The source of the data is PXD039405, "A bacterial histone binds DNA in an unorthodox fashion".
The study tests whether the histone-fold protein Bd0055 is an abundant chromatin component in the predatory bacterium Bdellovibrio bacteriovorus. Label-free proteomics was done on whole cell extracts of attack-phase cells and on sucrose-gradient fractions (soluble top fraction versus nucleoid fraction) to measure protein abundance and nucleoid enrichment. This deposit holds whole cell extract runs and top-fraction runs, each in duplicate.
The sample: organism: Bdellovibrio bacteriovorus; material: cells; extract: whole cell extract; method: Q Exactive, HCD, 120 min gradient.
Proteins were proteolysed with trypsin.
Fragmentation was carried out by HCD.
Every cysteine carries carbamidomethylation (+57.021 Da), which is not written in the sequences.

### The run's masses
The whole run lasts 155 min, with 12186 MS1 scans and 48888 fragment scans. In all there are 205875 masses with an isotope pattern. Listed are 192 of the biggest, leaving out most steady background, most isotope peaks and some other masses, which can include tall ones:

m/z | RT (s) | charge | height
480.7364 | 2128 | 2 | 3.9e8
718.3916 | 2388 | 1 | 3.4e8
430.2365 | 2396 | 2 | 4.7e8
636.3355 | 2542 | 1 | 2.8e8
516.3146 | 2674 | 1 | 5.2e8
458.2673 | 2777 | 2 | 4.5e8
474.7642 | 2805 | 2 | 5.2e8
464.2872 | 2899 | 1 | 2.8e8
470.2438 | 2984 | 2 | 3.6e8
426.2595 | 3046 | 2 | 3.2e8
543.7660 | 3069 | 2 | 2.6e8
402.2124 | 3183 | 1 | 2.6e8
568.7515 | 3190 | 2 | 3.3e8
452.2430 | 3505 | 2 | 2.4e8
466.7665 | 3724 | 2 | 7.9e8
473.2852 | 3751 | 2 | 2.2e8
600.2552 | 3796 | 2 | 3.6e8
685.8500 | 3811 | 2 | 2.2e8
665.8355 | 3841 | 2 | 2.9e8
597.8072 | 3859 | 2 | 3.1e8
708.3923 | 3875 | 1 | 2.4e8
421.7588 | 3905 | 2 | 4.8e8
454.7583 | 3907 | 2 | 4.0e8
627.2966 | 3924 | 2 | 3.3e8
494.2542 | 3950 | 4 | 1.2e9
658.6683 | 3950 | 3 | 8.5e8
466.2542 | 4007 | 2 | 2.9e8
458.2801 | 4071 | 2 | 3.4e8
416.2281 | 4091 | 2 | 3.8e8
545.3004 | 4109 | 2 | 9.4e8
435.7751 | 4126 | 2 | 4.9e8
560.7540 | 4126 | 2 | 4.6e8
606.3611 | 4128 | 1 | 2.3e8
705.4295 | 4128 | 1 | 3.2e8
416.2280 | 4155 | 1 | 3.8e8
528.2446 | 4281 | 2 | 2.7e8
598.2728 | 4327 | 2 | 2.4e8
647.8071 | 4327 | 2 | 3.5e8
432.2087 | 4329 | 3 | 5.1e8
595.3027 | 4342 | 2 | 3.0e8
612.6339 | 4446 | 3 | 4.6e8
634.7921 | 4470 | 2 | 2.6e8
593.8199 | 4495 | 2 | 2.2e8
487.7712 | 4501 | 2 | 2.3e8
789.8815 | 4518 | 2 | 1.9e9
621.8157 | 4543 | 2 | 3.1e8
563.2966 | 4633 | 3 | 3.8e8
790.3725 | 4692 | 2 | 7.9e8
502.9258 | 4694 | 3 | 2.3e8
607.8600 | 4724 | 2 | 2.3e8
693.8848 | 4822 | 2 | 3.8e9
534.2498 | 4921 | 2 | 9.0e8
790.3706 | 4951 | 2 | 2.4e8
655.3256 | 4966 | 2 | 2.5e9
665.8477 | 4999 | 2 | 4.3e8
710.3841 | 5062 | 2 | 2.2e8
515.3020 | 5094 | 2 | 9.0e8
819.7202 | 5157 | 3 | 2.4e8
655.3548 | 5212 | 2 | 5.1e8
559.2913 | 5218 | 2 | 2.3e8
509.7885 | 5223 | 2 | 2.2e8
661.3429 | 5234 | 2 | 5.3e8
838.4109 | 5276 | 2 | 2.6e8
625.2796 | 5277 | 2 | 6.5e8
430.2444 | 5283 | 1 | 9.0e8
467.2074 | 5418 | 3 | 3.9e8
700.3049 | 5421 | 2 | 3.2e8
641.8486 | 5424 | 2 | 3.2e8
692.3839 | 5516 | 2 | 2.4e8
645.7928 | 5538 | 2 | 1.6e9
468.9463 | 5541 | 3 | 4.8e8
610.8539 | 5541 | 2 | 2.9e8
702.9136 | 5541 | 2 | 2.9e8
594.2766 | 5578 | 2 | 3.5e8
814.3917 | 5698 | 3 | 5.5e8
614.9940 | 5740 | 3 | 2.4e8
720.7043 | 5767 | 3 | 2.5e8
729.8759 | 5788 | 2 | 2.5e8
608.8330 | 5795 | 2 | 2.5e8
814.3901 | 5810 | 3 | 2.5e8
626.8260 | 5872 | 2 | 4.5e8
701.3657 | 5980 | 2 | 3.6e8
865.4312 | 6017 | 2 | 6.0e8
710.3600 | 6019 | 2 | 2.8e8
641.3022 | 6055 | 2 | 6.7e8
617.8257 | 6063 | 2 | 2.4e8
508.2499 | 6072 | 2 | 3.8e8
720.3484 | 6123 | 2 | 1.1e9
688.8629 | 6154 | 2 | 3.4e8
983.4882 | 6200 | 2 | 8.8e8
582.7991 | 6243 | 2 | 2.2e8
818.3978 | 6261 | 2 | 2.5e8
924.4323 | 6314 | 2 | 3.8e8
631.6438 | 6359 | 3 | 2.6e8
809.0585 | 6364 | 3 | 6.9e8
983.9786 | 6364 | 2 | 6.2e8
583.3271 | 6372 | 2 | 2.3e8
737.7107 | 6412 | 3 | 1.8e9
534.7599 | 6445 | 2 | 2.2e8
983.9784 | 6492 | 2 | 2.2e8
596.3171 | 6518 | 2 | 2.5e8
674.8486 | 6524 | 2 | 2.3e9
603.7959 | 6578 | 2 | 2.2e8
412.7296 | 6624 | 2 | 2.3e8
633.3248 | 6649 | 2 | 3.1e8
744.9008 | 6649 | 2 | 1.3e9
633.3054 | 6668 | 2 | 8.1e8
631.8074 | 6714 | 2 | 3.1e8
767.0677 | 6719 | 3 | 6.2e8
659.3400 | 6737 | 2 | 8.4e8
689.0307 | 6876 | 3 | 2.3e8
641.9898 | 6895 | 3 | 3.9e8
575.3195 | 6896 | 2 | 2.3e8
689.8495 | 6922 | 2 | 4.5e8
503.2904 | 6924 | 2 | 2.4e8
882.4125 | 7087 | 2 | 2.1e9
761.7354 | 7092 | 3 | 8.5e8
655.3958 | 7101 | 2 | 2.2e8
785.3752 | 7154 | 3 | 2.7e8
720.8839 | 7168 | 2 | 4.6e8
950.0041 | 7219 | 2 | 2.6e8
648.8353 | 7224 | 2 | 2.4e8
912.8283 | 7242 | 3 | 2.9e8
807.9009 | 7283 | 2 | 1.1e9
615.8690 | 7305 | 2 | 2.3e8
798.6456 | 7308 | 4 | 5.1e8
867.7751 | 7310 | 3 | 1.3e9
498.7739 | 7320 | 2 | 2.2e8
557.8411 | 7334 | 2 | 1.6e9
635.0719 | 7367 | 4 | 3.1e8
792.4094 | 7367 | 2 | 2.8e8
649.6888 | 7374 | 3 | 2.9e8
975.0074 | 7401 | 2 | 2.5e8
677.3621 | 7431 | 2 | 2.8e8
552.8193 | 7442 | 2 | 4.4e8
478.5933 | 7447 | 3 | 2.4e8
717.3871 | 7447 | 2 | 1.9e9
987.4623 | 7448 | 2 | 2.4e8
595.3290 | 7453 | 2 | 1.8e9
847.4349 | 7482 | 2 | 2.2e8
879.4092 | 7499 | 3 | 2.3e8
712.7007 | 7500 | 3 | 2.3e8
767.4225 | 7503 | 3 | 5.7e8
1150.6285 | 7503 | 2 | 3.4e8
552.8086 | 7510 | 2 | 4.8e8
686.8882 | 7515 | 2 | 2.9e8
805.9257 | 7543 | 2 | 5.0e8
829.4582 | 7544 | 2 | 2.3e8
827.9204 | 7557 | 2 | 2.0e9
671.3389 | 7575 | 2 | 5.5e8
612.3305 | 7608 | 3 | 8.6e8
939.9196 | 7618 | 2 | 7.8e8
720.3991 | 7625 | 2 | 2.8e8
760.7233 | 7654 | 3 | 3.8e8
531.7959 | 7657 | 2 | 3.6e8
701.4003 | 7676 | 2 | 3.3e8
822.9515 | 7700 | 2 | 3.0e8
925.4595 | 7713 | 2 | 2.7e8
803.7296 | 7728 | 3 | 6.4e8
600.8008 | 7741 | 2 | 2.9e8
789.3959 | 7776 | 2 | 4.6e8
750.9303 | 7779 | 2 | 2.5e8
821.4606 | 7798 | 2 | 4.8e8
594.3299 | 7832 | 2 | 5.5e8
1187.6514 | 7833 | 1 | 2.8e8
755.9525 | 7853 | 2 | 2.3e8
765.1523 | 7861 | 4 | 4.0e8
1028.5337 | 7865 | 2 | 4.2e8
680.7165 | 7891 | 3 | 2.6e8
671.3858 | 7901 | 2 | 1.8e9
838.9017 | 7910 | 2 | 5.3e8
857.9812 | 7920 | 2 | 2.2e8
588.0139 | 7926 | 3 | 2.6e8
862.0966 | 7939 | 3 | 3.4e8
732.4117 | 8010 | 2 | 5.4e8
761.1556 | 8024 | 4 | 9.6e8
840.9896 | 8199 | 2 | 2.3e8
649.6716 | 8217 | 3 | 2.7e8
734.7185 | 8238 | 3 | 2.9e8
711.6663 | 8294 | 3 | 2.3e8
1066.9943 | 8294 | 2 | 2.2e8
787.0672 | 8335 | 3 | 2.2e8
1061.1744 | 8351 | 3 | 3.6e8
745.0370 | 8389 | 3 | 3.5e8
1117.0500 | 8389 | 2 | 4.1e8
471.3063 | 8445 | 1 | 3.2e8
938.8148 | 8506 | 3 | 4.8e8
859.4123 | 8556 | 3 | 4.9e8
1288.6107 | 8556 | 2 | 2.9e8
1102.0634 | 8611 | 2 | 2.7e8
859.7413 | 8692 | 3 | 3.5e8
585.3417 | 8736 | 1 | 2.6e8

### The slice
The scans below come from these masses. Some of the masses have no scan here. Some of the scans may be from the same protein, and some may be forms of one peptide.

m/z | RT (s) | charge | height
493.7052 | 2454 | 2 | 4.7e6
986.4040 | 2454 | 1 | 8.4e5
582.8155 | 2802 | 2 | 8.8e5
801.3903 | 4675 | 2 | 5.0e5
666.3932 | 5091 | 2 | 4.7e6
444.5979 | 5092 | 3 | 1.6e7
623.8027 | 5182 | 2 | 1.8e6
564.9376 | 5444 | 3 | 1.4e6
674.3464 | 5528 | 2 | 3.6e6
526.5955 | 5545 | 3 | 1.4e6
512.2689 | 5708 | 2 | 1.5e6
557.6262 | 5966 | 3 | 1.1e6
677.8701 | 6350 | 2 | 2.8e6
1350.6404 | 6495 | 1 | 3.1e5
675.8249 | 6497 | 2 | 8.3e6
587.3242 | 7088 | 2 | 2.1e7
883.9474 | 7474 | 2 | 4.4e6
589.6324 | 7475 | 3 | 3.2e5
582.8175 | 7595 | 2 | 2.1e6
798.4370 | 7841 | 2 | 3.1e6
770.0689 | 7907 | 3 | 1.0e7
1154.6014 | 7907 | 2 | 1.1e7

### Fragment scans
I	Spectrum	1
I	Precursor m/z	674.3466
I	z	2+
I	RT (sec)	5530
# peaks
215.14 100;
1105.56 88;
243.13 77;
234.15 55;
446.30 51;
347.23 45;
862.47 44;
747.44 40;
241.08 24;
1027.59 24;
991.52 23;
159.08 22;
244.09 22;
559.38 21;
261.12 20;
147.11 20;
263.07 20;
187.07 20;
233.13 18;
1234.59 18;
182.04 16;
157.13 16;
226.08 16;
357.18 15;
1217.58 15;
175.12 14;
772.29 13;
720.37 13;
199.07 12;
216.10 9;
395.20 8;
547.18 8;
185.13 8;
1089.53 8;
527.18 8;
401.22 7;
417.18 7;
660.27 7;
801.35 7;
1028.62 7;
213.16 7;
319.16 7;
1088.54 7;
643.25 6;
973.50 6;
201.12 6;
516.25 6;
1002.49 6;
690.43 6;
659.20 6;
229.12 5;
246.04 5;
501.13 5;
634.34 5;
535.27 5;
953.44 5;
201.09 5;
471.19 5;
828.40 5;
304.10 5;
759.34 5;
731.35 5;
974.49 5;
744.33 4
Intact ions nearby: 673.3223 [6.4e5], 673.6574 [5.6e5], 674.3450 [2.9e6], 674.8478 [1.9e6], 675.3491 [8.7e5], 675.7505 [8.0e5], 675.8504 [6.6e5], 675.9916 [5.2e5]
Best match: LENEMSEVRIK [possible, 45%]
From: Putative RNA pseudouridylate synthase (Bd2358, Q6MKN0), if the peptide is right
Ion assignments:
147.11 y1
862.47 y7
991.52 y8
1105.56 y9
1234.59 y10
243.13 b2
357.18 b3
973.50 y8-H2O
974.49 y8-NH3
1088.54 y9-NH3
1217.58 y10-NH3
215.14 a2

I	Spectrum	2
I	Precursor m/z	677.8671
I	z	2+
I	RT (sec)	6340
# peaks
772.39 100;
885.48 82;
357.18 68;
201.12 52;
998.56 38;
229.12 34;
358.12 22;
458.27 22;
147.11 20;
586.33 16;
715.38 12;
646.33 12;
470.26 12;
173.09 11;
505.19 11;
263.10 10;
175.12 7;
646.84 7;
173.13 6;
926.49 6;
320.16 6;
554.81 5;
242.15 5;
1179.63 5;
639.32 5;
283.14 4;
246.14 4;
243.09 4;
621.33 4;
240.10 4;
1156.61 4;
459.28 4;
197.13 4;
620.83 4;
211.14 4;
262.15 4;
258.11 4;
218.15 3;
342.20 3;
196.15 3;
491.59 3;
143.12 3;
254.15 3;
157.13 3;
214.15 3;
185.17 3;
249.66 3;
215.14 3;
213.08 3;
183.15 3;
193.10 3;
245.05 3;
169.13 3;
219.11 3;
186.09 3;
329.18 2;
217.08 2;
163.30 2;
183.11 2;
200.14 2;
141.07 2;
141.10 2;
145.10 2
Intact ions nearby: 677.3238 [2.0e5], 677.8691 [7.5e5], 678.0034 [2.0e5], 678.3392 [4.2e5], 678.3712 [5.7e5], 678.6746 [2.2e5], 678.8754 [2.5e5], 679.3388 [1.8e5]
Best match: DLQILGEQPVSR [confident, 98%]
From: Uncharacterized protein (Bd2910, Q6MJ73)
Ion assignments:
175.12 y1
262.15 y2
458.27 y4
586.33 y5
715.38 y6
772.39 y7
885.48 y8
998.56 y9
229.12 b2
357.18 b3
470.26 b4
554.81 y10-H2O(2+)
201.12 a2
329.18 a3
169.13 internal PV-CO
197.13 internal PV
214.15 internal LQ-CO
240.10 internal EQ-H2O
242.15 internal LQ
258.11 internal EQ

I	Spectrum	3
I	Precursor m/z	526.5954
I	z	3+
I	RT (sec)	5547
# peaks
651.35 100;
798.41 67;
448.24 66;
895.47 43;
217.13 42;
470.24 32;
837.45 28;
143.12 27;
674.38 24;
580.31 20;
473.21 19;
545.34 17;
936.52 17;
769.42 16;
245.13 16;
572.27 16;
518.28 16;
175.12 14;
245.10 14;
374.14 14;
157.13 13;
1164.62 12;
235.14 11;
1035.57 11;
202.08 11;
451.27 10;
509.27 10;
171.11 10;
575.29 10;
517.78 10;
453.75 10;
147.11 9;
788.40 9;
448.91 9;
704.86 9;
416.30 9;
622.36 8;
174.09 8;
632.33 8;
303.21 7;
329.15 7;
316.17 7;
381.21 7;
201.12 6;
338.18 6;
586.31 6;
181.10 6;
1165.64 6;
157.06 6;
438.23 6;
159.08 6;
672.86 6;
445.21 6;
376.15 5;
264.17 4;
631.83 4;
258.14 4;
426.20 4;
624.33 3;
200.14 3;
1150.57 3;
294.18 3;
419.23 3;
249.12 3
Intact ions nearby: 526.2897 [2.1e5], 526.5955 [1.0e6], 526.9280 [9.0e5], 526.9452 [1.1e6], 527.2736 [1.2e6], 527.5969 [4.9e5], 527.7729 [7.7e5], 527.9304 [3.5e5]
Best match: NSNLDGAHFLAGSFK [probable, 90%]
From: Pentapeptide repeat-containing protein (Bd2867, Q6MJB4)
Ion assignments:
147.11 y1
294.18 y2
381.21 y3
438.23 y4
509.27 y5
622.36 y6
769.42 y7
453.75 y8(2+)
517.78 y10(2+)
575.29 y11(2+)
631.83 y12(2+)
202.08 b2
174.09 a2
Further peaks fit a co-eluting peptide: GTPFAEIYR/2 at m/z 527.27, with b2 159.08, y1 175.12, y2 338.18, y3 451.27, y4 580.31, y5 651.35, y6 798.41, y7 895.47

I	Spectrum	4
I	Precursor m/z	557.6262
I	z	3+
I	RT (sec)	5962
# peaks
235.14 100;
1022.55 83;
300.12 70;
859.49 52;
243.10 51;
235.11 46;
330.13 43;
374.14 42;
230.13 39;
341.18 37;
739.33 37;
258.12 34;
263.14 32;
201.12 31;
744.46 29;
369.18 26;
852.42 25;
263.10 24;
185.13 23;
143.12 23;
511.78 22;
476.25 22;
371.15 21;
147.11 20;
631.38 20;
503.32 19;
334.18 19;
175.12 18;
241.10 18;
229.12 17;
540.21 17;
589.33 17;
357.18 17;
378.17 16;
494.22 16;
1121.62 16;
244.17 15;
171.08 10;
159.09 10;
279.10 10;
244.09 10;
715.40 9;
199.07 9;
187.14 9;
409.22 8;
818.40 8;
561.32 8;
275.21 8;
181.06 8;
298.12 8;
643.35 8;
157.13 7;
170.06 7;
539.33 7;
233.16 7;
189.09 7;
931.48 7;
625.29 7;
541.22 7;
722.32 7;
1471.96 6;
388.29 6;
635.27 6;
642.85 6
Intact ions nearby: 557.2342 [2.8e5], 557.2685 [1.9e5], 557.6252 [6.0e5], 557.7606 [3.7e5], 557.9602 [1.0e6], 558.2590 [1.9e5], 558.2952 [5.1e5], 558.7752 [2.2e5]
Best match: ESGLYVYDIQDLKK [confident, 99%]
From: TsaA-like domain-containing protein (Bd2256, Q6MKX1)
Ion assignments:
147.11 y1
275.21 y2
388.29 y3
503.32 y4
631.38 y5
744.46 y6
859.49 y7
1022.55 y8
511.78 y8(2+)
1121.62 y9
561.32 y9(2+)
642.85 y10(2+)
199.07 b2-H2O
369.18 b4-H2O
189.09 a2
334.18 internal GLY
357.18 internal DIQ
378.17 internal VYD
643.35 y10(2+) isotope

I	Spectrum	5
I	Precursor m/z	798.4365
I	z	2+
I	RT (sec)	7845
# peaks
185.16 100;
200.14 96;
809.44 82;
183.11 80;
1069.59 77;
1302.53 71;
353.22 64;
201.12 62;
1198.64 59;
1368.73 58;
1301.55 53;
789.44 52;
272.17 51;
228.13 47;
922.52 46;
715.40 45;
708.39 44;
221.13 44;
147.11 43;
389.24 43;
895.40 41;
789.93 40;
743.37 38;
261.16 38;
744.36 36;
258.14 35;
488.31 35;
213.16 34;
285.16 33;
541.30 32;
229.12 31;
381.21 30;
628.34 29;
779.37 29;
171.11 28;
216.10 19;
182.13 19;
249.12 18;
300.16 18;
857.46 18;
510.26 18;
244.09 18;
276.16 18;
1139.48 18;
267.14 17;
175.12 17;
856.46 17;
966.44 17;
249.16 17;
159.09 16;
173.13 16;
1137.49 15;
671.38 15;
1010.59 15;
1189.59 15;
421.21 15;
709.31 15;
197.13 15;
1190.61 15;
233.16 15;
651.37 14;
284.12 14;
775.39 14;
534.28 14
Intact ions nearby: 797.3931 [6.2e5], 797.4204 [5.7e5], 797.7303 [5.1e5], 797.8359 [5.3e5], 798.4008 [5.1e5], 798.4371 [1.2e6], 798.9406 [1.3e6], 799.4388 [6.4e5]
Best match: QVGLEFLTGYVIEK [confident, 99%]
From: Putative transport protein (ygjT, Q6MIS2)
Ion assignments:
147.11 y1
276.16 y2
389.24 y3
488.31 y4
651.37 y5
708.39 y6
809.44 y7
922.52 y8
1069.59 y9
1198.64 y10
1368.73 y12
228.13 b2
285.16 b3
258.14 y2-H2O
267.14 b3-H2O
381.21 b4-NH3
510.26 b5-NH3
1190.61 b11-NH3
200.14 a2
789.44 precursor-H2O(2+)
789.93 precursor-NH3(2+)
171.11 internal GL
185.16 internal VI-CO
213.16 internal VI
233.16 internal FL-CO
261.16 internal FL
300.16 internal GLE
421.21 internal TGYV

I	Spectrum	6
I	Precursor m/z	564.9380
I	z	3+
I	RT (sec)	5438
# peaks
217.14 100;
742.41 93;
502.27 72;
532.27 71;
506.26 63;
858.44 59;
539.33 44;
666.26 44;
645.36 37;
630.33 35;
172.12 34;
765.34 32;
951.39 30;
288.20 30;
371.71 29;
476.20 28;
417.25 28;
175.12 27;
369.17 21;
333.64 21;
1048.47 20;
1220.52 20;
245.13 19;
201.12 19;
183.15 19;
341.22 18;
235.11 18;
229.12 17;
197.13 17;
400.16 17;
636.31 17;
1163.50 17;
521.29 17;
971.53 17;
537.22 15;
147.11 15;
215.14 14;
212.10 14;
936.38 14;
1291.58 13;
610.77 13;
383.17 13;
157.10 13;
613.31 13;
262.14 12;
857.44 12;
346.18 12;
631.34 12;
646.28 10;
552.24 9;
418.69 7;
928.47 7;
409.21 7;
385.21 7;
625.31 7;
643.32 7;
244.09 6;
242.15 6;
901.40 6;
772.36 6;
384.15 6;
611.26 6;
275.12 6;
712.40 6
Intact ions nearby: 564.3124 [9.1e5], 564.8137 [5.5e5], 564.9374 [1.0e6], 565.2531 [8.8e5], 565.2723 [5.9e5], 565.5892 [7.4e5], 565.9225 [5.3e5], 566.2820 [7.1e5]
Best match: DFHHEVADPLDEIR [confident, 99%]
From: Uncharacterized protein (Bd2910, Q6MJ73)
Ion assignments:
175.12 y1
288.20 y2
417.25 y3
532.27 y4
645.36 y5
742.41 y6
371.71 y6(2+)
857.44 y7
928.47 y8
400.16 b3
537.22 b4
666.26 b5
333.64 b5(2+)
383.17 b6(2+)
418.69 b7(2+)
951.39 b8
476.20 b8(2+)
235.11 a2

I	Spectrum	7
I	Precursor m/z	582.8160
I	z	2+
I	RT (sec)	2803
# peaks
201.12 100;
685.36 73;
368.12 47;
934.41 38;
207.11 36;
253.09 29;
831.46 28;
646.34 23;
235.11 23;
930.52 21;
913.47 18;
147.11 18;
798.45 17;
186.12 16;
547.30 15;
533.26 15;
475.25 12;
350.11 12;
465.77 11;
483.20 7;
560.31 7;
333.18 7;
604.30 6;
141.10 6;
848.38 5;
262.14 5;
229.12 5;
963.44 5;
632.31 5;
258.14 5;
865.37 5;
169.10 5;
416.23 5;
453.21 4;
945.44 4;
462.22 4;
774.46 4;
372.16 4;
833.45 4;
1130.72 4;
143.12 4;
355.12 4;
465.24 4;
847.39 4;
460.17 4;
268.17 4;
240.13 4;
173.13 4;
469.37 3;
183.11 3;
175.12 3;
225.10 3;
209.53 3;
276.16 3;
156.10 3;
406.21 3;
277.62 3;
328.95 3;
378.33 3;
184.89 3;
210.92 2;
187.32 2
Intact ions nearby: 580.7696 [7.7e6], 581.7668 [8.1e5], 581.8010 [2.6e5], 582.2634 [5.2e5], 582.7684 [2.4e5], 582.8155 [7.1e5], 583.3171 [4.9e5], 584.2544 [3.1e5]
Best match: no confident match

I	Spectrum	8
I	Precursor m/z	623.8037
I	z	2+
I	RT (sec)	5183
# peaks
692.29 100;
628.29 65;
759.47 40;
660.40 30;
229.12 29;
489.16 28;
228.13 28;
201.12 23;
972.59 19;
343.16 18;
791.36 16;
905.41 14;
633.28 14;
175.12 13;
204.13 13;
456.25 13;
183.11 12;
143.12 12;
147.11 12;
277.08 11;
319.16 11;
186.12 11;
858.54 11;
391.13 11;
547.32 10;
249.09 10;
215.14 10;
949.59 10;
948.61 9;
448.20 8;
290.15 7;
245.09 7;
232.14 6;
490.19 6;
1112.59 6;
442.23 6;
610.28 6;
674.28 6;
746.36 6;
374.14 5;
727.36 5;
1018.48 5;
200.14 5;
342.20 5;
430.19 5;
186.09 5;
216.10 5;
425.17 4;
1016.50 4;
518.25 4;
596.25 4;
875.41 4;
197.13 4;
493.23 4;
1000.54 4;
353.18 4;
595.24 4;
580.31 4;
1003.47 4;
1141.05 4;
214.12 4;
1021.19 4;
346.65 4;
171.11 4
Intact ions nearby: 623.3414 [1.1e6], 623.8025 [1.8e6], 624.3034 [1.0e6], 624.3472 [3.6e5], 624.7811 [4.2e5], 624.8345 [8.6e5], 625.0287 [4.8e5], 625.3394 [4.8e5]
Best match: LDLNVPM(+15.99)EDGK [confident, 99%]
From: Phosphoglycerate kinase (pgk, P62410) (or a close relative)
Ion assignments:
147.11 y1
204.13 y2
319.16 y3
448.20 y4
595.24 y5
692.29 y6
346.65 y6(2+)
791.36 y7
905.41 y8
1018.48 y9
229.12 b2
342.20 b3
456.25 b4
186.12 y2-H2O
430.19 y4-H2O
628.29 y6-CH4SO
674.28 y6-H2O
727.36 y7-CH4SO
201.12 a2
343.16 internal DLN
374.14 internal PM(+15.99)E
442.23 internal DLNV
489.16 internal PM(+15.99)ED

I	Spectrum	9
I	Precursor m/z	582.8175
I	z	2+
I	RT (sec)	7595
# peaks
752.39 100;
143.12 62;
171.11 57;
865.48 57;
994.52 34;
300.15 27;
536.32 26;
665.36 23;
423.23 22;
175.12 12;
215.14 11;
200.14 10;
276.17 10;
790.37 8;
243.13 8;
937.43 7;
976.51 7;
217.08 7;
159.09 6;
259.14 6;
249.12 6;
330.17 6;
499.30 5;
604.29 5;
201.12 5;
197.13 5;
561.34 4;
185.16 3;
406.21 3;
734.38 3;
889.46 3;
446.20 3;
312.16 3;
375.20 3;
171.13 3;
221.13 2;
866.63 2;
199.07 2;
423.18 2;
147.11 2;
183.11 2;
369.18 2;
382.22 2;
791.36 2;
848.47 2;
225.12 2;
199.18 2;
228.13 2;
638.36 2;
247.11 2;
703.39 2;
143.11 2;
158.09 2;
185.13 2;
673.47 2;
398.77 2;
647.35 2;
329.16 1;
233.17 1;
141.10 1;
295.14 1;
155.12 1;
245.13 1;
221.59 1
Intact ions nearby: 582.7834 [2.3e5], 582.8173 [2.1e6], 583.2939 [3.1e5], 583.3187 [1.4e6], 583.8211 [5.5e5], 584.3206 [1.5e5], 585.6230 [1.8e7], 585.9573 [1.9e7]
Best match: GLELSELFTR [confident, 99%]
From: Uncharacterized protein (Bd2910, Q6MJ73)
Ion assignments:
175.12 y1
276.17 y2
423.23 y3
536.32 y4
665.36 y5
752.39 y6
865.48 y7
994.52 y8
171.11 b2
300.15 b3
889.46 b8
158.09 y1-NH3
259.14 y2-NH3
406.21 y3-NH3
647.35 y5-H2O
734.38 y6-H2O
976.51 y8-H2O
143.12 a2
183.11 internal LS-H2O
199.07 internal SE-H2O
201.12 internal LS
215.14 internal LE-CO
217.08 internal SE
221.13 internal FT-CO
225.12 internal LE-H2O
243.13 internal LE
249.12 internal FT
312.16 internal ELS-H2O
330.17 internal ELS

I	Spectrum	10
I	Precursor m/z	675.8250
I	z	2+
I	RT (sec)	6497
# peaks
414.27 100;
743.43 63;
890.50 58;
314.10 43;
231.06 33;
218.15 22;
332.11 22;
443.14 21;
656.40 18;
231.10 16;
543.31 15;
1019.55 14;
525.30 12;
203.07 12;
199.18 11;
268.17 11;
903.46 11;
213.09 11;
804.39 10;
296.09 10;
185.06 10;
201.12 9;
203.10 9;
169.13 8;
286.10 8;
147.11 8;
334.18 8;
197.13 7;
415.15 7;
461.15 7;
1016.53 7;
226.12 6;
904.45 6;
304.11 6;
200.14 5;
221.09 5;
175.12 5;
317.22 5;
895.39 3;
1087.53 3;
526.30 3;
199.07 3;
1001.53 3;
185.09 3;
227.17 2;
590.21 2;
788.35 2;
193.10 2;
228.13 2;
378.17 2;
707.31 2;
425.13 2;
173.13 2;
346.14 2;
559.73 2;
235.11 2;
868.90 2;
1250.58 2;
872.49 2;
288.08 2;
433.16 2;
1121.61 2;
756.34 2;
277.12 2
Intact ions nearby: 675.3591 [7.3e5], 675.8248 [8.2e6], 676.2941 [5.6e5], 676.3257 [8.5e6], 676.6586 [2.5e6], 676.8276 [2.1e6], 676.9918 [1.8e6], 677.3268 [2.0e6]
Best match: DDTEFSLEPVAK [confident, 99%]
From: Phosphoglycerate kinase (pgk, P62410)
Ion assignments:
147.11 y1
218.15 y2
317.22 y3
414.27 y4
543.31 y5
656.40 y6
743.43 y7
890.50 y8
1019.55 y9
231.06 b2
332.11 b3
461.15 b4
200.14 y2-H2O
201.12 y2-NH3
525.30 y5-H2O
872.49 y8-H2O
1001.53 y9-H2O
314.10 b3-H2O
443.14 b4-H2O
590.21 b5-H2O
203.07 a2
304.11 a3
433.16 a4
169.13 internal PV-CO
197.13 internal PV
203.10 internal TE-CO
213.09 internal TE-H2O
231.10 internal TE
235.11 internal FS
268.17 internal PVA
277.12 internal EF

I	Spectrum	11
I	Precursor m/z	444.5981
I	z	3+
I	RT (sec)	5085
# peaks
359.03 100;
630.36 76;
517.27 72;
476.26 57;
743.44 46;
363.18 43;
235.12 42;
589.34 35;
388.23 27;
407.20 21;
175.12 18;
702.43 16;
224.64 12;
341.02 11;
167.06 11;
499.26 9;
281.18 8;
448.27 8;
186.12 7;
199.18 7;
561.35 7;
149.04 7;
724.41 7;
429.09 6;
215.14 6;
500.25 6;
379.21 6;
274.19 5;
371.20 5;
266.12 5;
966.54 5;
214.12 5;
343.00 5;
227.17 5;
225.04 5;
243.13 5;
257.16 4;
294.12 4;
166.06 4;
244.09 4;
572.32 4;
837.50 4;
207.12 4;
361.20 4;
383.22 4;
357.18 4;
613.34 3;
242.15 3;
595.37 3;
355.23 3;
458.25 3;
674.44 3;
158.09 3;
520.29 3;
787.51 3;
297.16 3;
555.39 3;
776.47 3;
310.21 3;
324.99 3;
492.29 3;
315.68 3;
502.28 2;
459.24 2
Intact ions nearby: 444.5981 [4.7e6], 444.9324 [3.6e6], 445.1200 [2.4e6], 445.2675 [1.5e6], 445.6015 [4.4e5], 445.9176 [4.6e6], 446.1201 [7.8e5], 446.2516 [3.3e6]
Best match: PHQLILLENVR [confident, 99%]
From: Phosphoglycerate kinase (pgk, P62410)
Ion assignments:
175.12 y1
274.19 y2
388.23 y3
517.27 y4
630.36 y5
315.68 y5(2+)
743.44 y6
235.12 b2
363.18 b3
476.26 b4
589.34 b5
702.43 b6
158.09 y1-NH3
257.16 y2-NH3
371.20 y3-NH3
499.26 y4-H2O
613.34 y5-NH3
458.25 b4-H2O
459.24 b4-NH3
572.32 b5-NH3
207.12 a2
448.27 a4
561.35 a5
674.44 a6
186.12 internal NV-CO
199.18 internal LI-CO
214.12 internal NV
215.14 internal LE-CO
227.17 internal LI
242.15 internal QL
243.13 internal LE
244.09 internal EN
266.12 internal HQ
355.23 internal QLI
357.18 internal LEN
379.21 internal HQL
492.29 internal HQLI

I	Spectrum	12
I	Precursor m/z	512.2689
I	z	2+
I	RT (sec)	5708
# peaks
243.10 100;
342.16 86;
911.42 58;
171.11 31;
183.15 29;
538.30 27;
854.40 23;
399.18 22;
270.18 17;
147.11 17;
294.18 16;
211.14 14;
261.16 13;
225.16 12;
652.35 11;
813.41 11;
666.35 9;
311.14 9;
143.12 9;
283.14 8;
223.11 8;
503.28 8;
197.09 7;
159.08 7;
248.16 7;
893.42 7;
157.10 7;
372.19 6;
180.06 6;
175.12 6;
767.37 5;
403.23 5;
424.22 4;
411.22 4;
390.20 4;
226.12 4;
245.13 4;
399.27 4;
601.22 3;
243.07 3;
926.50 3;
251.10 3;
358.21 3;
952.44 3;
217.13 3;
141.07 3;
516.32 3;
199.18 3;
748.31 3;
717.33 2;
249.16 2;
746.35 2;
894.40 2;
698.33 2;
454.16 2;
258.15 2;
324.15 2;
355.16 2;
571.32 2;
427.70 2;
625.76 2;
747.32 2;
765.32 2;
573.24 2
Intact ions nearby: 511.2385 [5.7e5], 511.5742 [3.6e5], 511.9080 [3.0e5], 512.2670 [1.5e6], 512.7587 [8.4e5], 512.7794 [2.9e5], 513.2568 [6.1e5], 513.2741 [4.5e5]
Best match: no peptide assigned

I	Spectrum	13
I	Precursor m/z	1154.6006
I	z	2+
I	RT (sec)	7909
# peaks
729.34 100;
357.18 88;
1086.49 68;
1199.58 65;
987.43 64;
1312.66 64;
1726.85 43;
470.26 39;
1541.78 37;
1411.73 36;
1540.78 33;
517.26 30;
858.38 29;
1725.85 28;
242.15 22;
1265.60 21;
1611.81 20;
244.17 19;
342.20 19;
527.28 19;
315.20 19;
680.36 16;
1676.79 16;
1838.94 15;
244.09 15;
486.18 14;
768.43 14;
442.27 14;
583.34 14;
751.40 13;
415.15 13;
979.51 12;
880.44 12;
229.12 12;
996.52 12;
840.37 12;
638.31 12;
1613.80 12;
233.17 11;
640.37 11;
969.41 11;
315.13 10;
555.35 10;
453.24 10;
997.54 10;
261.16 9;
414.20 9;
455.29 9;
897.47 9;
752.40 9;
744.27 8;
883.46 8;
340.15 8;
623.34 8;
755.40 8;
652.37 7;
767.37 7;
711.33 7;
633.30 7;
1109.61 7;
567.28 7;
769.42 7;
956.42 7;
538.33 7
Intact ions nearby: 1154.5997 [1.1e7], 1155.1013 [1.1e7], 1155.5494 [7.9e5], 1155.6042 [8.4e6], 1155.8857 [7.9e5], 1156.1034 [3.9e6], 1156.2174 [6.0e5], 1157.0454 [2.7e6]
Best match: LQDLLNAEVILVEEPDSDAPK [confident, 99%]
From: Phosphoglycerate kinase (pgk, P62410)
Ion assignments:
244.17 y2
315.20 y3
517.26 y5
729.34 y7
858.38 y8
987.43 y9
1086.49 y10
1199.58 y11
1312.66 y12
1411.73 y13
1540.78 y14
1611.81 y15
1725.85 y16
1838.94 y17
242.15 b2
357.18 b3
470.26 b4
583.34 b5
768.43 b7
897.47 b8
1109.61 b10
711.33 y7-H2O
840.37 y8-H2O
969.41 y9-H2O
340.15 b3-NH3
453.24 b4-NH3
680.36 b6-NH3
751.40 b7-NH3
880.44 b8-NH3
979.51 b9-NH3
442.27 a4
555.35 a5
229.12 internal DL
244.09 internal QD
315.13 internal NAE
342.20 internal DLL
414.20 internal NAEV
415.15 internal PDSD
455.29 internal EVIL
486.18 internal PDSDA
1541.78 y14 isotope
1726.85 y16 isotope

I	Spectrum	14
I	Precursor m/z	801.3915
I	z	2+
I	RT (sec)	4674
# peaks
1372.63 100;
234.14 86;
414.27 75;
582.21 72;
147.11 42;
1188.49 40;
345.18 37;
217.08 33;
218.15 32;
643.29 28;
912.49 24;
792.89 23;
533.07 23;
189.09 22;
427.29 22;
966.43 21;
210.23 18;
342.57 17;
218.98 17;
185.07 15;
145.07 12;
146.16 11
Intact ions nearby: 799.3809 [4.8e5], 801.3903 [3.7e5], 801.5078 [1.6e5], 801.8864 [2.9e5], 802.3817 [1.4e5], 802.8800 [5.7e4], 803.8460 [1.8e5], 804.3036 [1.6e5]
Relative to scan 10, the neutral mass is about 251.13 Da heavier. Shared peaks include scan 10's y1, y2 and y4.
Best match: TKDDTEFSLEPVAK plus a sodium ion in place of a proton (+21.982 Da), site not determined [probable, 90%]
From: Phosphoglycerate kinase (pgk, P62410)
Ion assignments:
147.11 y1
218.15 y2
414.27 y4
912.49 y8
1372.63 y12
345.18 b3
1188.49 b10
643.29 b11(2+)
189.09 internal DT-CO
217.08 internal DT

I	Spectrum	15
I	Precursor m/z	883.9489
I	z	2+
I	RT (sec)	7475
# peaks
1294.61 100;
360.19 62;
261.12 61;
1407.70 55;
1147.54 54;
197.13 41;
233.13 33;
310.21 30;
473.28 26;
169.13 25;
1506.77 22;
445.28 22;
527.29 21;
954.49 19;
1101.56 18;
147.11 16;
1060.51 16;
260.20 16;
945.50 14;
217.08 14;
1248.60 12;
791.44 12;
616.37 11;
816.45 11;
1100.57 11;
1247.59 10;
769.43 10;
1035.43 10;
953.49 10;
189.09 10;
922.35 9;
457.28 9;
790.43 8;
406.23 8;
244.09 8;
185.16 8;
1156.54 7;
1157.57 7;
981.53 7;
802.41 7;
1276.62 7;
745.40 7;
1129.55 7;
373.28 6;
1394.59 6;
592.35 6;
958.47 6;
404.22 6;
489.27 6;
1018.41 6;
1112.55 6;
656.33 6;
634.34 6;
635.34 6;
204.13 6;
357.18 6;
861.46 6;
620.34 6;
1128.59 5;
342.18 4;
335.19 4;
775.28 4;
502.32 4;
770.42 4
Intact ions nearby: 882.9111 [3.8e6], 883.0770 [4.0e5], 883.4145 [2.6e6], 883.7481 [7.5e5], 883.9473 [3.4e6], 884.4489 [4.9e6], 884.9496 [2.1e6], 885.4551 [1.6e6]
Best match: YPVIFSDEAENEILK [confident, 99%]
From: TsaA-like domain-containing protein (Bd2256, Q6MKX1)
Ion assignments:
147.11 y1
260.20 y2
373.28 y3
502.32 y4
616.37 y5
745.40 y6
816.45 y7
1060.51 y9
1147.54 y10
1294.61 y11
1407.70 y12
1506.77 y13
802.41 y14(2+)
261.12 b2
360.19 b3
473.28 b4
620.34 b5
1276.62 y11-H2O
342.18 b3-H2O
233.13 a2
445.28 a4
592.35 a5
169.13 internal PV-CO
197.13 internal PV
244.09 internal EN
310.21 internal PVI
357.18 internal NEI
457.28 internal PVIF
Further peaks fit a co-eluting peptide: SEEGNFFYGVEVASTK/2 at m/z 882.41, with b2 217.08, y3 335.19, y4 406.23, y6 634.34, y8 790.43, y9 953.49, y10 1100.57

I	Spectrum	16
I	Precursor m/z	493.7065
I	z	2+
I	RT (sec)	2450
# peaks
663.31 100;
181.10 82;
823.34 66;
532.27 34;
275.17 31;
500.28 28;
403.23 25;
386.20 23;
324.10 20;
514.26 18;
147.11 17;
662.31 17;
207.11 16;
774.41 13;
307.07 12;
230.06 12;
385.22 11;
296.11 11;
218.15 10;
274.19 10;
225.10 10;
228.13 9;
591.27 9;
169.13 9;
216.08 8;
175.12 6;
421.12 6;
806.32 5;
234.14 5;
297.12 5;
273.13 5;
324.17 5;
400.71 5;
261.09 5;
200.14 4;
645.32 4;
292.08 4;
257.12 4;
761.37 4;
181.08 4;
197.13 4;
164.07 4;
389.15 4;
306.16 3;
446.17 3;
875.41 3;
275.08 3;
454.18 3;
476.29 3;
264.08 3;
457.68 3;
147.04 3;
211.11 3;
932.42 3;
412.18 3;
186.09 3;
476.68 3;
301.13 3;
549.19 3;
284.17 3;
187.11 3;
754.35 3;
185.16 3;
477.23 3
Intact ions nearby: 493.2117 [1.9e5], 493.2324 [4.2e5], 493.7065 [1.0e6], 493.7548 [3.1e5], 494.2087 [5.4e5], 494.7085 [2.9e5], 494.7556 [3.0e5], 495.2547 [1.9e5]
Best match: YCMEQGAK [confident, 99%]
From: Phosphoglycerate kinase (pgk, P62410)
Ion assignments:
147.11 y1
218.15 y2
275.17 y3
403.23 y4
532.27 y5
663.31 y6
823.34 y7
412.18 y7(2+)
324.10 b2
200.14 y2-H2O
385.22 y4-H2O
386.20 y4-NH3
514.26 y5-H2O
806.32 y7-NH3
296.11 a2
186.09 internal QG
257.12 internal QGA
261.09 internal ME
264.08 internal CM-CO
292.08 internal CM
389.15 internal MEQ
421.12 internal CME

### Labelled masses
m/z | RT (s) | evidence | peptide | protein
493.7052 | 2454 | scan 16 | YCMEQGAK | pgk
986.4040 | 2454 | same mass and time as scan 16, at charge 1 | YCMEQGAK | pgk
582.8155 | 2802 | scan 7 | unlabelled | -
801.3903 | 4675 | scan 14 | TKDDTEFSLEPVAK plus a sodium ion in place of a proton (+21.982 Da), site not determined | pgk
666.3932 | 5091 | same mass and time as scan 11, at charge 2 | PHQLILLENVR | pgk
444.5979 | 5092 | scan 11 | PHQLILLENVR | pgk
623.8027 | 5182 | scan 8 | LDLNVPM(+15.99)EDGK | pgk (or a close relative)
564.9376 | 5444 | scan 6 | DFHHEVADPLDEIR | Uncharacterized protein (Q6MJ73)
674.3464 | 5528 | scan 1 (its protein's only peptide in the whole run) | LENEMSEVRIK (only a guess) | Putative RNA pseudouridylate synthase (Q6MKN0), if the peptide is right (rests on one peptide)
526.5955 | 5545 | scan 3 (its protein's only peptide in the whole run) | NSNLDGAHFLAGSFK | Pentapeptide repeat-containing protein (Q6MJB4) (rests on one peptide)
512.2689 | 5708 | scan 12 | unlabelled | -
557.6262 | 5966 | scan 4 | ESGLYVYDIQDLKK | TsaA-like domain-containing protein (Q6MKX1)
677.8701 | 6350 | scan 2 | DLQILGEQPVSR | Uncharacterized protein (Q6MJ73)
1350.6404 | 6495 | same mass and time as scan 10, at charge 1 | DDTEFSLEPVAK | pgk
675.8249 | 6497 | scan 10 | DDTEFSLEPVAK | pgk
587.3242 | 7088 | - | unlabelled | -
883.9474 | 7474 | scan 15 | YPVIFSDEAENEILK | TsaA-like domain-containing protein (Q6MKX1)
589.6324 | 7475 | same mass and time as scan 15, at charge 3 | YPVIFSDEAENEILK | TsaA-like domain-containing protein (Q6MKX1)
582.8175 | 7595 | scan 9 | GLELSELFTR | Uncharacterized protein (Q6MJ73)
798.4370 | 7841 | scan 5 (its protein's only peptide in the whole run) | QVGLEFLTGYVIEK | ygjT (rests on one peptide)
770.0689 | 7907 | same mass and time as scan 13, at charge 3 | LQDLLNAEVILVEEPDSDAPK | pgk
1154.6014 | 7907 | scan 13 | LQDLLNAEVILVEEPDSDAPK | pgk

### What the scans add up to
- Scans 2, 6 and 9: 3 peptides of Uncharacterized protein (Bd2910, Q6MJ73). These scans cover residues 24-35, 107-120 and 251-260 of its 316 residues.
- Scans 4 and 15: 2 peptides of TsaA-like domain-containing protein (Bd2256, Q6MKX1). These scans cover residues 165-179 and 236-249 of its 249 residues.
- Scans 8, 10, 11, 13, 14 and 16: 6 peptides of Phosphoglycerate kinase (pgk, P62410). These scans cover residues 25-35, 51-58, 70-83, 85-105 and 113-123 of its 401 residues. 1 of the peptides could also come from a close relative.